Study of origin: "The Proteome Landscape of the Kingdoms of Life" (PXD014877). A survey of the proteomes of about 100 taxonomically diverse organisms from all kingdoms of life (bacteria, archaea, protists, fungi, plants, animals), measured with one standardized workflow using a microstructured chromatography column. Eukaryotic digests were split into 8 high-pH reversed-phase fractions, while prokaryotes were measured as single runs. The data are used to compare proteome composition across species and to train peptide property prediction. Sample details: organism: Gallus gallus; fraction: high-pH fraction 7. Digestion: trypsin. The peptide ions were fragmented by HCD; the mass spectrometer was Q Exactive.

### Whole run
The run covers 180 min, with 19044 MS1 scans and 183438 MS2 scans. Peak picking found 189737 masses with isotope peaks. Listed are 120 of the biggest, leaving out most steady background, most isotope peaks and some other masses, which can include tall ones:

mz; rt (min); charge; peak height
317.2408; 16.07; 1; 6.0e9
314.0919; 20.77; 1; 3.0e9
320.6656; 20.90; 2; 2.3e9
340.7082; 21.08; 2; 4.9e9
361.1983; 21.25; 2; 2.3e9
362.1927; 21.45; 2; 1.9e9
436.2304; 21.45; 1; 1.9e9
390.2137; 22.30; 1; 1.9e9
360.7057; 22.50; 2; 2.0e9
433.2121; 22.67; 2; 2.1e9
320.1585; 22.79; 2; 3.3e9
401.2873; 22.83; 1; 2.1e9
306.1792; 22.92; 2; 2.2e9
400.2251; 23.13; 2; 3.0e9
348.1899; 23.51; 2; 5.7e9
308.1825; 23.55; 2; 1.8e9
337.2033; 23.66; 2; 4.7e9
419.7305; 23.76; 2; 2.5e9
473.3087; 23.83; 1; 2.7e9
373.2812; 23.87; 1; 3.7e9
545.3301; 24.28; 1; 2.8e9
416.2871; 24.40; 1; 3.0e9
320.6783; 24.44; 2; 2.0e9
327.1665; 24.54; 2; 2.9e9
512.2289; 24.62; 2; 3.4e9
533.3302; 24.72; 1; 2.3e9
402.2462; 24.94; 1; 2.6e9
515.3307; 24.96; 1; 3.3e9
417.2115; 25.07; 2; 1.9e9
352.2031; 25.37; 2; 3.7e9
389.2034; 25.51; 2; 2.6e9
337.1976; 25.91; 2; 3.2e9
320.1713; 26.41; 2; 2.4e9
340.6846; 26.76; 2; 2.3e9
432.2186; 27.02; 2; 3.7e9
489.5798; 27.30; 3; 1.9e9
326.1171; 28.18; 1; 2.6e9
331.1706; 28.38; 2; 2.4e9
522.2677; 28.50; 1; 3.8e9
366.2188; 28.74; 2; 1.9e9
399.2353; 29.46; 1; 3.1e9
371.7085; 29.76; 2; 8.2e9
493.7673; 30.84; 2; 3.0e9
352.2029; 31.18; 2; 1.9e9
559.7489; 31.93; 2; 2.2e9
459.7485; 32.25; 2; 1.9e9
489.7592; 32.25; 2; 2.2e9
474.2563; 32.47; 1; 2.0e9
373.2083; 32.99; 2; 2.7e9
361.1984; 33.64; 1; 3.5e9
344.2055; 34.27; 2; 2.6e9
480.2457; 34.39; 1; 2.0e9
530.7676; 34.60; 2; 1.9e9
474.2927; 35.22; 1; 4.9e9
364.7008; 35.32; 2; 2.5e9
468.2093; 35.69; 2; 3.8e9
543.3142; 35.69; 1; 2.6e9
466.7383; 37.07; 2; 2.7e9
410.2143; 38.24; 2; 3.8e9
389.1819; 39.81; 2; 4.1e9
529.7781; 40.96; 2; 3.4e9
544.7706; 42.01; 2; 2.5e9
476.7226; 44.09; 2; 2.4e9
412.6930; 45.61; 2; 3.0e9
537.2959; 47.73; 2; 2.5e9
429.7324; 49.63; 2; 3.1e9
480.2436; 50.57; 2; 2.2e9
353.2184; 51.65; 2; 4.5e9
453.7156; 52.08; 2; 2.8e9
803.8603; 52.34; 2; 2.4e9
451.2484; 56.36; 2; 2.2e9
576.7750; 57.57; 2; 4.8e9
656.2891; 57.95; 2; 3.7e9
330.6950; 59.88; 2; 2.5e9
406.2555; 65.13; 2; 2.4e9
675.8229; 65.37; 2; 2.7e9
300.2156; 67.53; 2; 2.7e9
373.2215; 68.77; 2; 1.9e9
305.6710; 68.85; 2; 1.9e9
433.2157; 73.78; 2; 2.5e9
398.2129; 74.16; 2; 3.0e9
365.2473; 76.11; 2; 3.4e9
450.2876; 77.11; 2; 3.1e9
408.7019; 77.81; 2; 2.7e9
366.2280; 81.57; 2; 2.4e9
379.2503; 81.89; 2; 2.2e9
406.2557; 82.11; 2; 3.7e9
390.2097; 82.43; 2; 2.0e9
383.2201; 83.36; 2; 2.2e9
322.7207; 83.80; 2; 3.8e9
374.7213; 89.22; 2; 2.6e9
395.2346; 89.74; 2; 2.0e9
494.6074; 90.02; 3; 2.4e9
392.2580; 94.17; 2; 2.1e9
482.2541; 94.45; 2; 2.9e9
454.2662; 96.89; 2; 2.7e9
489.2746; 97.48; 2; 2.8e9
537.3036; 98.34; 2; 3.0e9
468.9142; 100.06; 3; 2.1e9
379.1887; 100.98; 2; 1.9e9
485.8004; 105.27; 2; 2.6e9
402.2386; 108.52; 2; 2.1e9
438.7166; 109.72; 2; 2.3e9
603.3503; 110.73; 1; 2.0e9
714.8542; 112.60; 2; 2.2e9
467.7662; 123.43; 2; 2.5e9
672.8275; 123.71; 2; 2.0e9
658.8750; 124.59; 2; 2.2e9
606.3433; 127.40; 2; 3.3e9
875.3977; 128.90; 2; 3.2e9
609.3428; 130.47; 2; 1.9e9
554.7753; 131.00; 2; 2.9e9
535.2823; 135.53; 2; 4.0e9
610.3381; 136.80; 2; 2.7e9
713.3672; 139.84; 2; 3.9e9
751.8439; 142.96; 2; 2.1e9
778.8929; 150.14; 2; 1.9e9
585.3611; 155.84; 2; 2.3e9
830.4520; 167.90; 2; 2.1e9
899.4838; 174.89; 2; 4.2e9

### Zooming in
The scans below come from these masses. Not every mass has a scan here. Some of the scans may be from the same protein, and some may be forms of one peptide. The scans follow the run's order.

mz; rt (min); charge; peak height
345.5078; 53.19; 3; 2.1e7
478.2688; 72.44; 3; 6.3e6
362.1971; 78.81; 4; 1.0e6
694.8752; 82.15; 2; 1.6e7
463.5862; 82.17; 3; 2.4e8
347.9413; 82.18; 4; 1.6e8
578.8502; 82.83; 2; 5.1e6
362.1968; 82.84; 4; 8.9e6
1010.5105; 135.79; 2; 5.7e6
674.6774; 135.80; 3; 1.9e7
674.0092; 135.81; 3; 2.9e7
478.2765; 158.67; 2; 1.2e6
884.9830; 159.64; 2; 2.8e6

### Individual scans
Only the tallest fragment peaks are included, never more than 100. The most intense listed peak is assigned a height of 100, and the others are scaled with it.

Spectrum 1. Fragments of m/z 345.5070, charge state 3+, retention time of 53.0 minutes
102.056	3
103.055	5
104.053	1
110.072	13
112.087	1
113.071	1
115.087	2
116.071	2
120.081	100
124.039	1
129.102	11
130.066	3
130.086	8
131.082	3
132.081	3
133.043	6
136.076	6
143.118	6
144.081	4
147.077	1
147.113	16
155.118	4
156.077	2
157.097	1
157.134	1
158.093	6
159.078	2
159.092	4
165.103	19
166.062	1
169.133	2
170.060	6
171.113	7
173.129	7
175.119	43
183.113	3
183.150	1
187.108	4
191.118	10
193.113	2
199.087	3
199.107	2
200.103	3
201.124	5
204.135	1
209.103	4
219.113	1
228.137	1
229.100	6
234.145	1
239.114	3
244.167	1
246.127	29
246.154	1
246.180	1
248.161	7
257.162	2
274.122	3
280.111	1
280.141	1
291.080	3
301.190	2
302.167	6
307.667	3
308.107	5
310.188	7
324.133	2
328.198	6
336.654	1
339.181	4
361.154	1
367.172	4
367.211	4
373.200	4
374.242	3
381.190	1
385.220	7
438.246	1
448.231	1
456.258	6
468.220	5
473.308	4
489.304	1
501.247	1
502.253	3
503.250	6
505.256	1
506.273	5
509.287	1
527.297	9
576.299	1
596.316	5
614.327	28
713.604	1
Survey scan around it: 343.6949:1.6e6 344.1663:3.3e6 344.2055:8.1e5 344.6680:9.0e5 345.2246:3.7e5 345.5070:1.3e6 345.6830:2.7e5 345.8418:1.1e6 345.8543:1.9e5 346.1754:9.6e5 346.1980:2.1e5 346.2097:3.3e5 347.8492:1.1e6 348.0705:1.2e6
Assignment: FC(cam)LSAAHTK
ID confidence: 90%
Other candidates: FC(cam)ISAAHTK, 5%
Mass alone cannot separate the I and L versions.
From: serine C-palmitoyltransferase (SPTLC2, Q5ZJ96) (or a close relative)
Labelled peaks, taking the likeliest candidate: 110.072 -> H immonium | 116.071 -> y2-NH3++ | 120.081 -> F immonium | 129.102 -> y1-H2O | 130.086 -> y1-NH3 | 131.082 -> int. SA-CO | 133.043 -> C(cam) immonium | 147.113 -> y1 | 159.078 -> int. SA | 173.129 -> int. LS-CO | 183.113 -> int. LS-H2O | 193.113 -> y3++ | 201.124 -> int. LS | 209.103 -> int. AH | 239.114 -> int. HT | 246.127 -> int. C(cam)L-CO | 248.161 -> y2 | 274.122 -> int. C(cam)L | 280.111 -> a2 | 280.141 -> int. AAH | 307.667 -> y6++ | 308.107 -> b2 | 361.154 -> int. C(cam)LS | 367.172 -> int. SAAH | 367.211 -> y3-H2O | 381.190 -> int. AAHT | 385.220 -> y3 | 438.246 -> y4-H2O | 456.258 -> y4 | 509.287 -> y5-H2O | 527.297 -> y5 | 596.316 -> y6-H2O | 614.327 -> y6

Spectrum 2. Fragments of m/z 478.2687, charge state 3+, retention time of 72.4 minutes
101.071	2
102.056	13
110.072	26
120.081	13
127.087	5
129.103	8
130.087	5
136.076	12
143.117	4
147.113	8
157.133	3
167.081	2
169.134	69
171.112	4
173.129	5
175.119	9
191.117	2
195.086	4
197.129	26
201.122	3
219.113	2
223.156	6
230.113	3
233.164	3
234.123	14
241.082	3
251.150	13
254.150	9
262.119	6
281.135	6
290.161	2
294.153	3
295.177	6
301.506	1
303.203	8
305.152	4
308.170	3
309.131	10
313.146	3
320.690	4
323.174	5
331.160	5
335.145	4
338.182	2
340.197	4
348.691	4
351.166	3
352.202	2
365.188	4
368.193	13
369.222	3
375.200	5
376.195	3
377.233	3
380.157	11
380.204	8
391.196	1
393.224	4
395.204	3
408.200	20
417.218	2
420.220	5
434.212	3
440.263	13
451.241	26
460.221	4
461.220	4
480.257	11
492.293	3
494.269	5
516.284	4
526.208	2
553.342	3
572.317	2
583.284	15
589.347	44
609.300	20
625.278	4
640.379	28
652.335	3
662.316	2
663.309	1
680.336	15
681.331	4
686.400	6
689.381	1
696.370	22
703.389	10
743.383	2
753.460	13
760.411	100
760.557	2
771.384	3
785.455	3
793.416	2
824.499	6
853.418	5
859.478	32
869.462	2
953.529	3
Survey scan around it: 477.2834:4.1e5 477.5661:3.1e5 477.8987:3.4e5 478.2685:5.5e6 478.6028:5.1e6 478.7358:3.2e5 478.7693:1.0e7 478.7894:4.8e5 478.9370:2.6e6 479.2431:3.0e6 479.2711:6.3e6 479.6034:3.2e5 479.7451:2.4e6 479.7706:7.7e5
Assignment: HLTQEALSIHGVK
ID confidence: 99%
Other candidates: nothing close
From: Delta-1-pyrroline-5-carboxylate synthase (ALDH18A1, A0A8V0X9K4)
Labelled peaks: 101.071 -> Q immonium | 102.056 -> E immonium | 110.072 -> H immonium | 129.103 -> y1-H2O | 130.087 -> y1-NH3 | 147.113 -> y1 | 223.156 -> a2 | 251.150 -> b2 | 303.203 -> y3 | 305.152 -> b5++ | 308.170 -> int. IHG | 320.690 -> y6++ | 338.182 -> int. SIH | 352.202 -> b3 | 377.233 -> y7++ | 395.204 -> int. SIHG | 440.263 -> y4 | 480.257 -> b4 | 553.342 -> y5 | 609.300 -> b5 | 640.379 -> y6 | 662.316 -> b6-H2O | 663.309 -> b6-NH3 | 680.336 -> b6 | 753.460 -> y7 | 793.416 -> b7 | 824.499 -> y8 | 953.529 -> y9

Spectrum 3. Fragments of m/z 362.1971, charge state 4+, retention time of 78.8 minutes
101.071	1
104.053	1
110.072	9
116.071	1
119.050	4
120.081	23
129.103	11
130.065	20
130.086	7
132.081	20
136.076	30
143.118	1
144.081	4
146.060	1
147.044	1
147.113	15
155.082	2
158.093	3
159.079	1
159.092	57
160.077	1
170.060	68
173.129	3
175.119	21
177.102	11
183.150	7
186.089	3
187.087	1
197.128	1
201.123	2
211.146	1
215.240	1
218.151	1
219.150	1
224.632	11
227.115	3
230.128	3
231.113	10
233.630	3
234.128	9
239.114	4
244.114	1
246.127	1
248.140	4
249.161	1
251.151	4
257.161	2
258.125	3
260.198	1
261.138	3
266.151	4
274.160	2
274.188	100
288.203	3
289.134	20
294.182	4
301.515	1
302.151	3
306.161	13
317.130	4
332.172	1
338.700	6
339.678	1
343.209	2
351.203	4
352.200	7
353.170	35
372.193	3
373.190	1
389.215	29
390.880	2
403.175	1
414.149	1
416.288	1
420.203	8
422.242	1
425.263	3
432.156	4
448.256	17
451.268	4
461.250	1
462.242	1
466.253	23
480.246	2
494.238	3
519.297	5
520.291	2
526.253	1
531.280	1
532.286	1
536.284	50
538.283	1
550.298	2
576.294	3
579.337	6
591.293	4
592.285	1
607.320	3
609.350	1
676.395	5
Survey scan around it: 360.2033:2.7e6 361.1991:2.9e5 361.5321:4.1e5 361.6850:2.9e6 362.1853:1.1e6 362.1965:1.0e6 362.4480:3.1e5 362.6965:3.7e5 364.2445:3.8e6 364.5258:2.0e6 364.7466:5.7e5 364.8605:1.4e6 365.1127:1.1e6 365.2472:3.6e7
Assignment: YLHENLPLPH(cam)R
ID confidence: 35%
Other candidates: nothing close
From: Delta-1-pyrroline-5-carboxylate synthase (ALDH18A1, A0A8V0X9K4), if the peptide is right
Labelled peaks: 110.072 -> H immonium | 136.076 -> Y immonium | 158.093 -> y1-NH3 | 175.119 -> y1 | 233.630 -> y3++ | 249.161 -> a2 | 338.700 -> y5++ | 466.253 -> y3 | 579.337 -> y4 | 676.395 -> y5

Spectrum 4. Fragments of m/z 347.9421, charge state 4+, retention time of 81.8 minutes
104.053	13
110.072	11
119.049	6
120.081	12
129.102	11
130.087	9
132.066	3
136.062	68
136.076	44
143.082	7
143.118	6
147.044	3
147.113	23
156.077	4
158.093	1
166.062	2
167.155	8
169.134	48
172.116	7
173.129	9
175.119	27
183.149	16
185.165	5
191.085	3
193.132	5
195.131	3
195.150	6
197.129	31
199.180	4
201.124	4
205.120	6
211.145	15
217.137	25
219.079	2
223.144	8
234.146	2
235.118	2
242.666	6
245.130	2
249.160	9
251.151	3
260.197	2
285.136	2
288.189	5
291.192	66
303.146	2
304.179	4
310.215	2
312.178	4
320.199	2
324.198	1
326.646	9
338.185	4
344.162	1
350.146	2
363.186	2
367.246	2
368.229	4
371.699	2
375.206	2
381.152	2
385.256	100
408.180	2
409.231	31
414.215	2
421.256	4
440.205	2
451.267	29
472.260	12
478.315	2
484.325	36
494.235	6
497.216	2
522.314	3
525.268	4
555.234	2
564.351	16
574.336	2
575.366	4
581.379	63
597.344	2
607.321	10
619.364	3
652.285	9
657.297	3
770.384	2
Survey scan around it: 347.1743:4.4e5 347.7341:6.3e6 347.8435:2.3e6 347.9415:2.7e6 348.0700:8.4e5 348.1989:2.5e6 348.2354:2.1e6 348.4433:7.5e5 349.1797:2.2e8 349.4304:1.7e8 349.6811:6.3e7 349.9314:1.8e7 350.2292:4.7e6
Assignment: YLHENLPLPHR
ID confidence: 99%
Other candidates: nothing close
From: Delta-1-pyrroline-5-carboxylate synthase (ALDH18A1, A0A8V0X9K4)
Labelled peaks: 110.072 -> H immonium | 136.076 -> Y immonium | 158.093 -> y1-NH3 | 175.119 -> y1 | 205.120 -> y3++ | 249.160 -> a2 | 312.178 -> y2 | 409.231 -> y3 | 414.215 -> b3 | 522.314 -> y4 | 619.364 -> y5 | 657.297 -> b5 | 770.384 -> b6

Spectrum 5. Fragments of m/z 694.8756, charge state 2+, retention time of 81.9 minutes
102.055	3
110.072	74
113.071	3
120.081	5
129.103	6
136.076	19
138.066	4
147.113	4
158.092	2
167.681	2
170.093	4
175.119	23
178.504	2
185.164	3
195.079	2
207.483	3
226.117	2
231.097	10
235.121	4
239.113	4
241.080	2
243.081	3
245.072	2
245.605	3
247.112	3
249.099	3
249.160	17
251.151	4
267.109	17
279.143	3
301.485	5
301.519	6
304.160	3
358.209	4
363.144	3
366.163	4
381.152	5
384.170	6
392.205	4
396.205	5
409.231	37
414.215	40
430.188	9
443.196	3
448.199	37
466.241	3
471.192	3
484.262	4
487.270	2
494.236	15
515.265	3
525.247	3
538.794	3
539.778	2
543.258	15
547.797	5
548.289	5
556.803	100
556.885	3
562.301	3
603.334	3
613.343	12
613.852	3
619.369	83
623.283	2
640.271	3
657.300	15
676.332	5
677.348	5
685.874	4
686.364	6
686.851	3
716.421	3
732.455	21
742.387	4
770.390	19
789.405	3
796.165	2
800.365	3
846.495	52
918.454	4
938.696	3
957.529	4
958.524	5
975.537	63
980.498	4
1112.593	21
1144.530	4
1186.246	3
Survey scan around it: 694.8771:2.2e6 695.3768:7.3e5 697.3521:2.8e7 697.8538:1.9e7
The same neutral mass as scan 4, in a different charge state and at about the same time. Recurring here: that scan's b3, b5, b6, y1, y3 and y5.
Assignment: YLHENLPLPHR
ID confidence: 99%
Other candidates: nothing close
From: Delta-1-pyrroline-5-carboxylate synthase (ALDH18A1, A0A8V0X9K4)
Labelled peaks: 102.055 -> E immonium | 110.072 -> H immonium | 136.076 -> Y immonium | 158.092 -> y1-NH3 | 175.119 -> y1 | 235.121 -> int. PH | 239.113 -> int. HE-CO | 249.099 -> int. HE-H2O | 249.160 -> a2 | 251.151 -> int. LH | 267.109 -> int. HE | 363.144 -> int. HEN-H2O | 381.152 -> int. HEN | 392.205 -> y3-NH3 | 396.205 -> b3-H2O | 409.231 -> y3 | 414.215 -> b3 | 494.236 -> int. LHEN | 515.265 -> a4 | 525.247 -> b4-H2O | 543.258 -> b4 | 547.797 -> y9-H2O++ | 548.289 -> y9-NH3++ | 556.803 -> y9++ | 613.343 -> y10++ | 619.369 -> y5 | 640.271 -> b5-NH3 | 657.300 -> b5 | 685.874 -> precursor-H2O++ | 686.364 -> precursor-NH3++ | 732.455 -> y6 | 742.387 -> a6 | 770.390 -> b6 | 846.495 -> y7 | 957.529 -> y8-H2O | 975.537 -> y8 | 1112.593 -> y9

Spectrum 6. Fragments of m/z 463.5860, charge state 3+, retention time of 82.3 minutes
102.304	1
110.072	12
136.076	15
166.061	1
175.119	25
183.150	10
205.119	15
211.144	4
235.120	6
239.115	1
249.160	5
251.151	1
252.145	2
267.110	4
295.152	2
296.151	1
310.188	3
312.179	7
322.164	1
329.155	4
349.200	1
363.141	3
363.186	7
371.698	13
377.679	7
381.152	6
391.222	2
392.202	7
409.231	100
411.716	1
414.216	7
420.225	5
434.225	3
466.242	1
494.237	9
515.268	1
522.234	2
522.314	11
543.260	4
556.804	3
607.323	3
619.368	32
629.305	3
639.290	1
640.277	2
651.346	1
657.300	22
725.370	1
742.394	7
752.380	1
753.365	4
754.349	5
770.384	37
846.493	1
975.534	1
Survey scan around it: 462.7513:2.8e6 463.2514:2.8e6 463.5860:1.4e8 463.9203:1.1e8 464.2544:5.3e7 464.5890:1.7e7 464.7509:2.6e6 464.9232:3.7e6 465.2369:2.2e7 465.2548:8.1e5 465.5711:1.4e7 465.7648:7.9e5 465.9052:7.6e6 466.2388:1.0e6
Same neutral mass as scan 5, at another charge and at about the same time. The peaks in common include scan 5's b5, b6, y1, y3, y5, y7, y8 and y9++.
Assignment: YLHENLPLPHR
ID confidence: 99%
Other candidates: nothing close
From: Delta-1-pyrroline-5-carboxylate synthase (ALDH18A1, A0A8V0X9K4)
Labelled peaks: 110.072 -> H immonium | 136.076 -> Y immonium | 175.119 -> y1 | 183.150 -> int. LP-CO | 205.119 -> y3++ | 211.144 -> int. LP | 235.120 -> int. PH | 239.115 -> int. HE-CO | 249.160 -> a2 | 251.151 -> int. LH | 267.110 -> int. HE | 295.152 -> y2-NH3 | 310.188 -> y5++ | 312.179 -> y2 | 329.155 -> b5++ | 363.141 -> int. HEN-H2O | 381.152 -> int. HEN | 391.222 -> y3-H2O | 392.202 -> y3-NH3 | 409.231 -> y3 | 414.216 -> b3 | 434.225 -> b7++ | 494.237 -> int. LHEN | 522.314 -> y4 | 543.260 -> b4 | 556.804 -> y9++ | 619.368 -> y5 | 629.305 -> a5 | 639.290 -> b5-H2O | 640.277 -> b5-NH3 | 657.300 -> b5 | 742.394 -> a6 | 752.380 -> b6-H2O | 753.365 -> b6-NH3 | 770.384 -> b6 | 846.493 -> y7 | 975.534 -> y8

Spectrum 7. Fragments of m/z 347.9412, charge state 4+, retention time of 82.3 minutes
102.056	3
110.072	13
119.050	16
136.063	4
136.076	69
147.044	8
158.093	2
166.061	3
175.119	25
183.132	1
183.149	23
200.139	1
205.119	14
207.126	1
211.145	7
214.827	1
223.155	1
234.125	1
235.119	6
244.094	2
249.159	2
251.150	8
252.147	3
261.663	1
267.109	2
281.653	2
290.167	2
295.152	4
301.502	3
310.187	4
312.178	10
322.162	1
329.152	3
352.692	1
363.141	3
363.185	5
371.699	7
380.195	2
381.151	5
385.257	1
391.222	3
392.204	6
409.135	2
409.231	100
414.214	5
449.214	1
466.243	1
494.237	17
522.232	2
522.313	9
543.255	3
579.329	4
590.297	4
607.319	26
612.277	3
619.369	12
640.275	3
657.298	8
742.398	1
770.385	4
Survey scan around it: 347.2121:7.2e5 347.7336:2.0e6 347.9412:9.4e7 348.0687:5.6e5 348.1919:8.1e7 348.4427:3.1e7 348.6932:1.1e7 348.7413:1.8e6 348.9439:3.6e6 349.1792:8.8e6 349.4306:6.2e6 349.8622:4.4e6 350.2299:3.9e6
Same neutral mass as scan 6, in a different charge state and at about the same time. The peaks in common include scan 6's b6, y1, y2, y3, y3++, y4, y5 and y5++.
Assignment: YLHENLPLPHR
ID confidence: 99%
Other candidates: nothing close
From: Delta-1-pyrroline-5-carboxylate synthase (ALDH18A1, A0A8V0X9K4)
Labelled peaks: 102.056 -> E immonium | 110.072 -> H immonium | 136.076 -> Y immonium | 158.093 -> y1-NH3 | 175.119 -> y1 | 183.149 -> int. LP-CO | 205.119 -> y3++ | 207.126 -> y5+++ | 211.145 -> int. LP | 223.155 -> int. LH-CO | 235.119 -> int. PH | 244.094 -> int. EN | 249.159 -> a2 | 251.150 -> int. LH | 261.663 -> y4++ | 267.109 -> int. HE | 295.152 -> y2-NH3 | 310.187 -> y5++ | 312.178 -> y2 | 329.152 -> b5++ | 363.141 -> int. HEN-H2O | 380.195 -> int. LHE | 381.151 -> int. HEN | 391.222 -> y3-H2O | 392.204 -> y3-NH3 | 409.231 -> y3 | 414.214 -> b3 | 494.237 -> int. LHEN | 522.313 -> y4 | 543.255 -> b4 | 619.369 -> y5 | 640.275 -> b5-NH3 | 657.298 -> b5 | 770.385 -> b6

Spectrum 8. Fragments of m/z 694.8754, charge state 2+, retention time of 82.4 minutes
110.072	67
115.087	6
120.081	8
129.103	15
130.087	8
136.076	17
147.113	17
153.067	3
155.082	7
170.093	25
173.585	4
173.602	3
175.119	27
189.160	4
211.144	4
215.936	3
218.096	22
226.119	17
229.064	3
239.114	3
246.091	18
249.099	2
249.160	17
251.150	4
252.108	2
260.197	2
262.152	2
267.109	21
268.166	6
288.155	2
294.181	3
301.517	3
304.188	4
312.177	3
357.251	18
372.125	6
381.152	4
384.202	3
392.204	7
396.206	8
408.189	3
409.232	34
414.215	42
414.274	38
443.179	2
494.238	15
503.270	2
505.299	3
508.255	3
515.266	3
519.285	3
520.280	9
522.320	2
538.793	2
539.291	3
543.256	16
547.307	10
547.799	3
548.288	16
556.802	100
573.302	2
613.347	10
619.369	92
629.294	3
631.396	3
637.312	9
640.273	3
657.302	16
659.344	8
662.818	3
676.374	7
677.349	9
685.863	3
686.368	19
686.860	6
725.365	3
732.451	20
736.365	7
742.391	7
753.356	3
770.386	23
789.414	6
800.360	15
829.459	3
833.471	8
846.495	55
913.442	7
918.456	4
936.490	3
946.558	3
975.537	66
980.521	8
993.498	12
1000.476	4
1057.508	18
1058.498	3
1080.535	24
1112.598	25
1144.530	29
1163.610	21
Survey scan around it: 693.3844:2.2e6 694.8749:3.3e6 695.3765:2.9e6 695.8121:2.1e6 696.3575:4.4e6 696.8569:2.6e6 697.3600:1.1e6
Same neutral mass as scan 6, at another charge and at about the same time. Shared peaks include scan 6's y1, y2, y3, y4, y5, y7, y8 and y9++.
Assignment: YLHENLPLPHR
ID confidence: 99%
Other candidates: nothing close
From: Delta-1-pyrroline-5-carboxylate synthase (ALDH18A1, A0A8V0X9K4)
Labelled peaks: 110.072 -> H immonium | 136.076 -> Y immonium | 175.119 -> y1 | 211.144 -> int. LP | 239.114 -> int. HE-CO | 249.099 -> int. HE-H2O | 249.160 -> a2 | 251.150 -> int. LH | 267.109 -> int. HE | 312.177 -> y2 | 381.152 -> int. HEN | 392.204 -> y3-NH3 | 396.206 -> b3-H2O | 409.232 -> y3 | 414.215 -> b3 | 494.238 -> int. LHEN | 515.266 -> a4 | 522.320 -> y4 | 539.291 -> b9++ | 543.256 -> b4 | 547.799 -> y9-H2O++ | 548.288 -> y9-NH3++ | 556.802 -> y9++ | 613.347 -> y10++ | 619.369 -> y5 | 640.273 -> b5-NH3 | 657.302 -> b5 | 686.368 -> precursor-NH3++ | 732.451 -> y6 | 742.391 -> a6 | 753.356 -> b6-NH3 | 770.386 -> b6 | 846.495 -> y7 | 975.537 -> y8 | 980.521 -> b8 | 1112.598 -> y9

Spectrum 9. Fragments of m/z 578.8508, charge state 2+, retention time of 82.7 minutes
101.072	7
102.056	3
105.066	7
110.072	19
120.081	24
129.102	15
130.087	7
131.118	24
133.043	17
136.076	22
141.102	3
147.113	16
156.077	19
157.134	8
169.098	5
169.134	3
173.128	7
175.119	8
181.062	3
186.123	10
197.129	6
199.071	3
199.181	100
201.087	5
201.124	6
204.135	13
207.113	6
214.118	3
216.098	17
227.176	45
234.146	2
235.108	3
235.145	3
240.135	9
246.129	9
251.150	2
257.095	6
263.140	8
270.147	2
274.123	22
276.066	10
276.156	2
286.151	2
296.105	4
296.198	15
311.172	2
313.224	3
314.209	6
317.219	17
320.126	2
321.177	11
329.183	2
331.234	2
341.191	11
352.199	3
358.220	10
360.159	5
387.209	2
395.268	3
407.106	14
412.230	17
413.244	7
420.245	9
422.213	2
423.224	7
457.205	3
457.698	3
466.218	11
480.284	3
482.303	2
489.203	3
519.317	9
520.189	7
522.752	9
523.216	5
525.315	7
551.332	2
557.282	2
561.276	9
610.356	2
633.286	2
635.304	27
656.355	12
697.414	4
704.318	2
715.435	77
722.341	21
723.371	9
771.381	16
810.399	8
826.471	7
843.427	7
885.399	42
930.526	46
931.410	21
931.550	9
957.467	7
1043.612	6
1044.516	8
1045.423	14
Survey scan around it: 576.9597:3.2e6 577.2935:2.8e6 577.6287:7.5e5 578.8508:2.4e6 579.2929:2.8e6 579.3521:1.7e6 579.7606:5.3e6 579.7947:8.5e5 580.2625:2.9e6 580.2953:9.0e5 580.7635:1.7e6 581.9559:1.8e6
Assignment: LLSQPVVVSSK
ID confidence: 99%
Other candidates: nothing close
From: L3MBTL histone methyl-lysine binding protein 3 (L3MBTL3, A0A8V0XG13)
Labelled peaks: 101.072 -> Q immonium | 129.102 -> y1-H2O | 130.087 -> y1-NH3 | 147.113 -> y1 | 199.181 -> a2 | 227.176 -> b2 | 234.146 -> y2 | 296.198 -> b3-H2O | 311.172 -> int. LSQ-H2O | 314.209 -> b3 | 321.177 -> y3 | 329.183 -> int. LSQ | 358.220 -> y7++ | 395.268 -> int. PVVV | 413.244 -> y8-H2O++ | 420.245 -> y4 | 519.317 -> y5 | 715.435 -> y7 | 826.471 -> y8-NH3 | 930.526 -> y9 | 1043.612 -> y10

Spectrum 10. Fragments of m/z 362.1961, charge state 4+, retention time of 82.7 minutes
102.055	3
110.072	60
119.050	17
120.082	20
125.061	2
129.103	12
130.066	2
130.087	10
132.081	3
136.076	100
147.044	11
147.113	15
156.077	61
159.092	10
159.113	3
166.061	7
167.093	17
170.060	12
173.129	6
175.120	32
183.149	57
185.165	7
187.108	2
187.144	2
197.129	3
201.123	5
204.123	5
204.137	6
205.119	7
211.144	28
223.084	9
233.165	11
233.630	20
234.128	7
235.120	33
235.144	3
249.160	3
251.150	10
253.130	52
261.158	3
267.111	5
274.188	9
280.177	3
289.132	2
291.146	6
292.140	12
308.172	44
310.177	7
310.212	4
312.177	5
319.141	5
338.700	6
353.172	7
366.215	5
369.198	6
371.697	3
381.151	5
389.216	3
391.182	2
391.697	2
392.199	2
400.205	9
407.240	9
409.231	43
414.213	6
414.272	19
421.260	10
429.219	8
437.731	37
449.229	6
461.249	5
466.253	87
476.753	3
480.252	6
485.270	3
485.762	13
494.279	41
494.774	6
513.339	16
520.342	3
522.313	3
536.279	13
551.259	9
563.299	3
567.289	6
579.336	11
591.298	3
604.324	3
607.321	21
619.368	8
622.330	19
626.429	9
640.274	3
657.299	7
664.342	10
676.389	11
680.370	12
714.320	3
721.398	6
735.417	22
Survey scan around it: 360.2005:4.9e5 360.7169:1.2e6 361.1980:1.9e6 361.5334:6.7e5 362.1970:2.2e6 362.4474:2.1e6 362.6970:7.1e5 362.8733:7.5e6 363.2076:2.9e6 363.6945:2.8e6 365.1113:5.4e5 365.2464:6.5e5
Compared with scan 4, the neutral mass is about 57.02 Da heavier. The peaks in common include scan 4's b3, b5 and y1. Shifted by that mass, divided by the ion's charge: that scan's y2 to 369.198, y3 to 466.253, y3++ to 233.630, y4 to 579.336, y5 to 676.389.
Assignment: YLHENLPLPH(cam)R
ID confidence: 70%
Other candidates: nothing close
From: Delta-1-pyrroline-5-carboxylate synthase (ALDH18A1, A0A8V0X9K4), if the peptide is right
Labelled peaks: 102.055 -> E immonium | 110.072 -> H immonium | 136.076 -> Y immonium | 175.120 -> y1 | 233.630 -> y3++ | 249.160 -> a2 | 338.700 -> y5++ | 369.198 -> y2 | 381.151 -> int. HEN | 414.213 -> b3 | 449.229 -> y3-NH3 | 466.253 -> y3 | 579.336 -> y4 | 640.274 -> b5-NH3 | 657.299 -> b5 | 676.389 -> y5

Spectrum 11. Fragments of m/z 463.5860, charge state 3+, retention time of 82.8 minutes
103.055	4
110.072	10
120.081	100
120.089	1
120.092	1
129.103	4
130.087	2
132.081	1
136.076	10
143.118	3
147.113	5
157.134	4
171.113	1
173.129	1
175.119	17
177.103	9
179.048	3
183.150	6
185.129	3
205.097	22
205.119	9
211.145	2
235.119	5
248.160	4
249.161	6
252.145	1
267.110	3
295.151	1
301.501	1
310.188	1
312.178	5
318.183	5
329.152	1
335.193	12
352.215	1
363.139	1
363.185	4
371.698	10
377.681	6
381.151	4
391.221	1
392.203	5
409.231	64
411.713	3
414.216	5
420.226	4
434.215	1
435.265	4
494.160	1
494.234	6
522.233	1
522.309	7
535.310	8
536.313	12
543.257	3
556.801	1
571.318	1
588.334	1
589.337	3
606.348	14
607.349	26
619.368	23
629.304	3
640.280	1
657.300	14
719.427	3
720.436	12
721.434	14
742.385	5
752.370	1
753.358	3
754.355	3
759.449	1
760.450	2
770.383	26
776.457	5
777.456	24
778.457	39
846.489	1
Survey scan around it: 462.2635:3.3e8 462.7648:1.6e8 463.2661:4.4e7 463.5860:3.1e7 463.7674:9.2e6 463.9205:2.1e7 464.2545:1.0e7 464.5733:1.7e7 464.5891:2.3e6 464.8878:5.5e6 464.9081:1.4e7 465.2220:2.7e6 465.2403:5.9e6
Same precursor as scan 6. The peaks in common include scan 6's y1, y2, y3, y3++, y5, y5++, y7 and y9++.
Assignment: YLHENLPLPHR
ID confidence: 99%
Other candidates: nothing close
From: Delta-1-pyrroline-5-carboxylate synthase (ALDH18A1, A0A8V0X9K4)
Labelled peaks: 110.072 -> H immonium | 136.076 -> Y immonium | 175.119 -> y1 | 205.119 -> y3++ | 249.161 -> a2 | 295.151 -> y2-NH3 | 310.188 -> y5++ | 312.178 -> y2 | 329.152 -> b5++ | 363.139 -> int. HEN-H2O | 381.151 -> int. HEN | 391.221 -> y3-H2O | 392.203 -> y3-NH3 | 409.231 -> y3 | 414.216 -> b3 | 494.234 -> int. LHEN | 543.257 -> b4 | 556.801 -> y9++ | 619.368 -> y5 | 629.304 -> a5 | 657.300 -> b5 | 742.385 -> a6 | 752.370 -> b6-H2O | 753.358 -> b6-NH3 | 770.383 -> b6 | 846.489 -> y7
Likely interfering peptide: FGLATVSTK (2+, m/z 462.26): 147.113 -> y1 | 205.097 -> b2 | 248.160 -> y2 | 318.183 -> b3 | 335.193 -> y3 | 535.310 -> y5 | 589.337 -> b6 | 606.348 -> y6 | 719.427 -> y7 | 776.457 -> y8

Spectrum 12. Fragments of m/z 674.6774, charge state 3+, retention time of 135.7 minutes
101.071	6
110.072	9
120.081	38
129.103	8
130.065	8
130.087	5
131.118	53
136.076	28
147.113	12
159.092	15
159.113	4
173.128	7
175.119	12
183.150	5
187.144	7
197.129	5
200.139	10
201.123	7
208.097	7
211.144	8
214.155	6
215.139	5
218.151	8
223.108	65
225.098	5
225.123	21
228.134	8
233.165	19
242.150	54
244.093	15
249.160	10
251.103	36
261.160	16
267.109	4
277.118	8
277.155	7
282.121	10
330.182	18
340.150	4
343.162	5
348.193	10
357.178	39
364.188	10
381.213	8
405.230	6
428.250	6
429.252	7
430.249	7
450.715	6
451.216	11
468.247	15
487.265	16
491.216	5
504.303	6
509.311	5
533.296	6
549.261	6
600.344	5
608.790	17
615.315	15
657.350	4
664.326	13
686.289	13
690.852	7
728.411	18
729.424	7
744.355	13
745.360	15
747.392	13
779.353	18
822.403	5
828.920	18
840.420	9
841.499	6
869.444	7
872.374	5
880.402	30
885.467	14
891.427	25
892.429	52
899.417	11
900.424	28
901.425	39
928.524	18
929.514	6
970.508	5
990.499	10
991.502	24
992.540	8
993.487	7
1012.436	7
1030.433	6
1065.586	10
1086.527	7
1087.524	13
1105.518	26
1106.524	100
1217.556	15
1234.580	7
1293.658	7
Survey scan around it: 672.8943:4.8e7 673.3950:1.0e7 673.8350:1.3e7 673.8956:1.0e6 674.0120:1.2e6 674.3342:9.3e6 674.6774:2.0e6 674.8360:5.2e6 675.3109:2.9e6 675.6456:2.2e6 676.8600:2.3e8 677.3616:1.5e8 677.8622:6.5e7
Assignment: SYLYLDEAHSIGALGPTGR isolated at M+2
ID confidence: 99%
Other candidates: nothing close
From: serine C-palmitoyltransferase (SPTLC2, Q5ZJ96)
Labelled peaks: 110.072 -> H immonium | 136.076 -> Y immonium | 175.119 -> y1 | 223.108 -> a2 | 242.150 -> int. IGA | 251.103 -> b2 | 364.188 -> b3 | 430.249 -> y4 | 487.265 -> y5 | 533.296 -> y11++ | 600.344 -> y6 | 690.852 -> y14++ | 728.411 -> y8 | 747.392 -> y15++ | 828.920 -> y16++ | 841.499 -> y9 | 885.467 -> y17++ | 928.524 -> y10 | 1065.586 -> y11

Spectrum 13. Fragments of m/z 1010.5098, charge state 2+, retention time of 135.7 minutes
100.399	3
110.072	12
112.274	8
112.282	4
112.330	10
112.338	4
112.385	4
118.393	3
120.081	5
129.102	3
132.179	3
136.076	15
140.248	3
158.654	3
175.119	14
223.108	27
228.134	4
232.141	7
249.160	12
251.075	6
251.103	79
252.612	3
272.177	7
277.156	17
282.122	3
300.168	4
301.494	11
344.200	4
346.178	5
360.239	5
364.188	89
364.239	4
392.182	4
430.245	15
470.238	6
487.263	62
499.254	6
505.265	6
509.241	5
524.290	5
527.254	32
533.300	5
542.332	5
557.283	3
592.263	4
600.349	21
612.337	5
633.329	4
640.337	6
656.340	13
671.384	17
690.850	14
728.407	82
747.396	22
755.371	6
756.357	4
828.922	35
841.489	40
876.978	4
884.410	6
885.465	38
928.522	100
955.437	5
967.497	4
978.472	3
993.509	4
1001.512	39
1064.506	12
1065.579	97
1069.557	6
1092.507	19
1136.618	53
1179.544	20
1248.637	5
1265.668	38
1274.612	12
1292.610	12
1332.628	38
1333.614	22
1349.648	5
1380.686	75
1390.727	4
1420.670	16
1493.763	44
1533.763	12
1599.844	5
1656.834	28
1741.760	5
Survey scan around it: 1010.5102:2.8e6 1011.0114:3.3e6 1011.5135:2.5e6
Assignment: SYLYLDEAHSIGALGPTGR
ID confidence: 99%
Other candidates: nothing close
From: serine C-palmitoyltransferase (SPTLC2, Q5ZJ96)
Labelled peaks: 110.072 -> H immonium | 136.076 -> Y immonium | 175.119 -> y1 | 223.108 -> a2 | 232.141 -> y2 | 249.160 -> int. YL-CO | 251.103 -> b2 | 277.156 -> int. YL | 346.178 -> b3-H2O | 364.188 -> b3 | 392.182 -> int. YLD | 430.245 -> y4 | 470.238 -> y5-NH3 | 487.263 -> y5 | 499.254 -> a4 | 505.265 -> int. LYLD | 509.241 -> b4-H2O | 524.290 -> y11-H2O++ | 527.254 -> b4 | 533.300 -> y11++ | 600.349 -> y6 | 612.337 -> a5 | 633.329 -> y13++ | 640.337 -> b5 | 671.384 -> y7 | 690.850 -> y14++ | 728.407 -> y8 | 747.396 -> y15++ | 755.371 -> b6 | 828.922 -> y16++ | 841.489 -> y9 | 884.410 -> b7 | 885.465 -> y17++ | 928.522 -> y10 | 955.437 -> b8 | 1001.512 -> precursor-H2O++ | 1064.506 -> a9 | 1065.579 -> y11 | 1092.507 -> b9 | 1136.618 -> y12 | 1179.544 -> b10 | 1248.637 -> y13-NH3 | 1265.668 -> y13 | 1274.612 -> b11-H2O | 1292.610 -> b11 | 1349.648 -> b12 | 1380.686 -> y14 | 1420.670 -> b13 | 1493.763 -> y15 | 1533.763 -> b14 | 1656.834 -> y16

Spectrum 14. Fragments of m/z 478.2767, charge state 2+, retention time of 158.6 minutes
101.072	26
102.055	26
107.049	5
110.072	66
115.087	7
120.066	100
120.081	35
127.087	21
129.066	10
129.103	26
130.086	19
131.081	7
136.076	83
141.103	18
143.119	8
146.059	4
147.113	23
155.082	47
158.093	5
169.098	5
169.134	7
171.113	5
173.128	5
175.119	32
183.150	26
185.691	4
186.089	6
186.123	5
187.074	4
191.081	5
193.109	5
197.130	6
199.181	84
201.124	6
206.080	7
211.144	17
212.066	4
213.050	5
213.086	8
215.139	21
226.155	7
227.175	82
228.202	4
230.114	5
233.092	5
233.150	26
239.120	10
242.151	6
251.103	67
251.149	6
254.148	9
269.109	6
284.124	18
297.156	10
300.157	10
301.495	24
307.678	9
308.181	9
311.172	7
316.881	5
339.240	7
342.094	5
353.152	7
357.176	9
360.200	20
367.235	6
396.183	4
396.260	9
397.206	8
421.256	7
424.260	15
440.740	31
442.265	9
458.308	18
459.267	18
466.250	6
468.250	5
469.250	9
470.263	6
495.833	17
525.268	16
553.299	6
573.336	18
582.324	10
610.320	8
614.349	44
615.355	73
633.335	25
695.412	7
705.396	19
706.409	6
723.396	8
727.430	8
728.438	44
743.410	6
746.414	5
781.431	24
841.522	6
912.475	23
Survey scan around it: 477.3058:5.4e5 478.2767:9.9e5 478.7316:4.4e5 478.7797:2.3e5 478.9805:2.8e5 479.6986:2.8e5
Assignment: GPVGIEGLLT
ID confidence: 70%
Other candidates: GPVGLEGLLT, 30%
Mass alone cannot separate the I and L versions.
From: Delta-1-pyrroline-5-carboxylate synthase (ALDH18A1, A0A8V0X9K4)
Labelled peaks, taking the likeliest candidate: 102.055 -> y1-H2O | 120.066 -> y1 | 127.087 -> a2 | 155.082 -> b2 | 215.139 -> y2-H2O | 226.155 -> a3 | 233.150 -> y2 | 254.148 -> b3 | 311.172 -> b4 | 396.260 -> a5 | 424.260 -> b5 | 553.299 -> b6 | 582.324 -> a7 | 610.320 -> b7 | 705.396 -> b8-H2O

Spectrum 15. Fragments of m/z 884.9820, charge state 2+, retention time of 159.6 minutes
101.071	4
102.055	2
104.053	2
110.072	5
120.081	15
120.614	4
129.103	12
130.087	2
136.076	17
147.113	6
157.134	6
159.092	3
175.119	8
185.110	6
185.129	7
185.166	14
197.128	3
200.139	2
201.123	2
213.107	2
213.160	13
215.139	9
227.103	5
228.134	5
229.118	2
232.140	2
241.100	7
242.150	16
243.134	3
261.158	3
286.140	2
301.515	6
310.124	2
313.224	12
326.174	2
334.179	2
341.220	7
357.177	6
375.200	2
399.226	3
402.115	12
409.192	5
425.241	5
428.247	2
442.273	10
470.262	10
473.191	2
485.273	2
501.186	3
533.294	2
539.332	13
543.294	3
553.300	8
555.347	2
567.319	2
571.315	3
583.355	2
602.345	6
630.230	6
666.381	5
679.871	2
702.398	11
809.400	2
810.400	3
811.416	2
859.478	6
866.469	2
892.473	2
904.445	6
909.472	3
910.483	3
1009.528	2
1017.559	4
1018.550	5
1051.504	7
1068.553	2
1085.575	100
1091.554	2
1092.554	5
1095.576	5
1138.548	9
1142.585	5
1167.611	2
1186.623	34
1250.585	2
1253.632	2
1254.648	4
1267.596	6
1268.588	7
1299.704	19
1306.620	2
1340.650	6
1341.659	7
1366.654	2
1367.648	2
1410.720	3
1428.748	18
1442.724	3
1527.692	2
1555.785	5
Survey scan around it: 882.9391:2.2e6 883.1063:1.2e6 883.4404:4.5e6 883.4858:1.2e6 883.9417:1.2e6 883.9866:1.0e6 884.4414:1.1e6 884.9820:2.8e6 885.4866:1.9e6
Assignment: LAGVELTPEGTVWLQR
ID confidence: 99%
Other candidates: nothing close
From: Chromosome 3 open reading frame 33 (C3orf33, A0A8V0X424)
Labelled peaks: 101.071 -> Q immonium | 102.055 -> E immonium | 157.134 -> a2 | 159.092 -> W immonium | 175.119 -> y1 | 185.129 -> b2 | 197.128 -> int. LT-H2O | 201.123 -> int. TV | 215.139 -> int. LT | 227.103 -> int. PE | 228.134 -> int. AGV | 229.118 -> int. VE | 242.150 -> b3 | 243.134 -> int. EL | 286.140 -> int. GVE | 313.224 -> a4 | 341.220 -> b4 | 357.177 -> int. AGVE | 399.226 -> int. GVEL | 470.262 -> b5 | 543.294 -> y9++ | 602.345 -> y4 | 666.381 -> b7-H2O | 859.478 -> y7 | 892.473 -> b9-H2O | 910.483 -> b9 | 1068.553 -> b11 | 1085.575 -> y9 | 1186.623 -> y10 | 1299.704 -> y11 | 1428.748 -> y12

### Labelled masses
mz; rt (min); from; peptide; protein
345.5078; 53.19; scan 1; FC(cam)LSAAHTK; SPTLC2 (or a close relative)
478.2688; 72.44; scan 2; HLTQEALSIHGVK; ALDH18A1
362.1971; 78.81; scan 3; YLHENLPLPH(cam)R (only a guess); ALDH18A1, if the peptide is right
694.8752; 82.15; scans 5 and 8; YLHENLPLPHR; ALDH18A1
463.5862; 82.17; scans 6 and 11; YLHENLPLPHR; ALDH18A1
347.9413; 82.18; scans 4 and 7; YLHENLPLPHR; ALDH18A1
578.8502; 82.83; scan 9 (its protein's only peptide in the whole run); LLSQPVVVSSK; L3MBTL3 (rests on one peptide)
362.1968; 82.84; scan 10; YLHENLPLPH(cam)R (uncertain); ALDH18A1, if the peptide is right
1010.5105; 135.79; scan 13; SYLYLDEAHSIGALGPTGR; SPTLC2
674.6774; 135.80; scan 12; SYLYLDEAHSIGALGPTGR isolated at M+2; SPTLC2
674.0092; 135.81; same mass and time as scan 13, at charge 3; SYLYLDEAHSIGALGPTGR; SPTLC2
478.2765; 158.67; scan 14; GPVGIEGLLT (I or L uncertain); ALDH18A1
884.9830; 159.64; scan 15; LAGVELTPEGTVWLQR; C3orf33

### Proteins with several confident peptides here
- Scans 1, 12 and 13: 2 peptides of serine C-palmitoyltransferase (SPTLC2, Q5ZJ96). These scans cover residues 337-355 and 508-516 of its 560 residues. 1 of the peptides could also come from a close relative.
- Scans 2, 4, 5, 6, 7, 8, 11 and 14: 3 peptides of Delta-1-pyrroline-5-carboxylate synthase (ALDH18A1, A0A8V0X9K4). These scans cover residues 525-537, 777-786 and 809-819 of its 822 residues. Scans 3 and 10 may belong here too.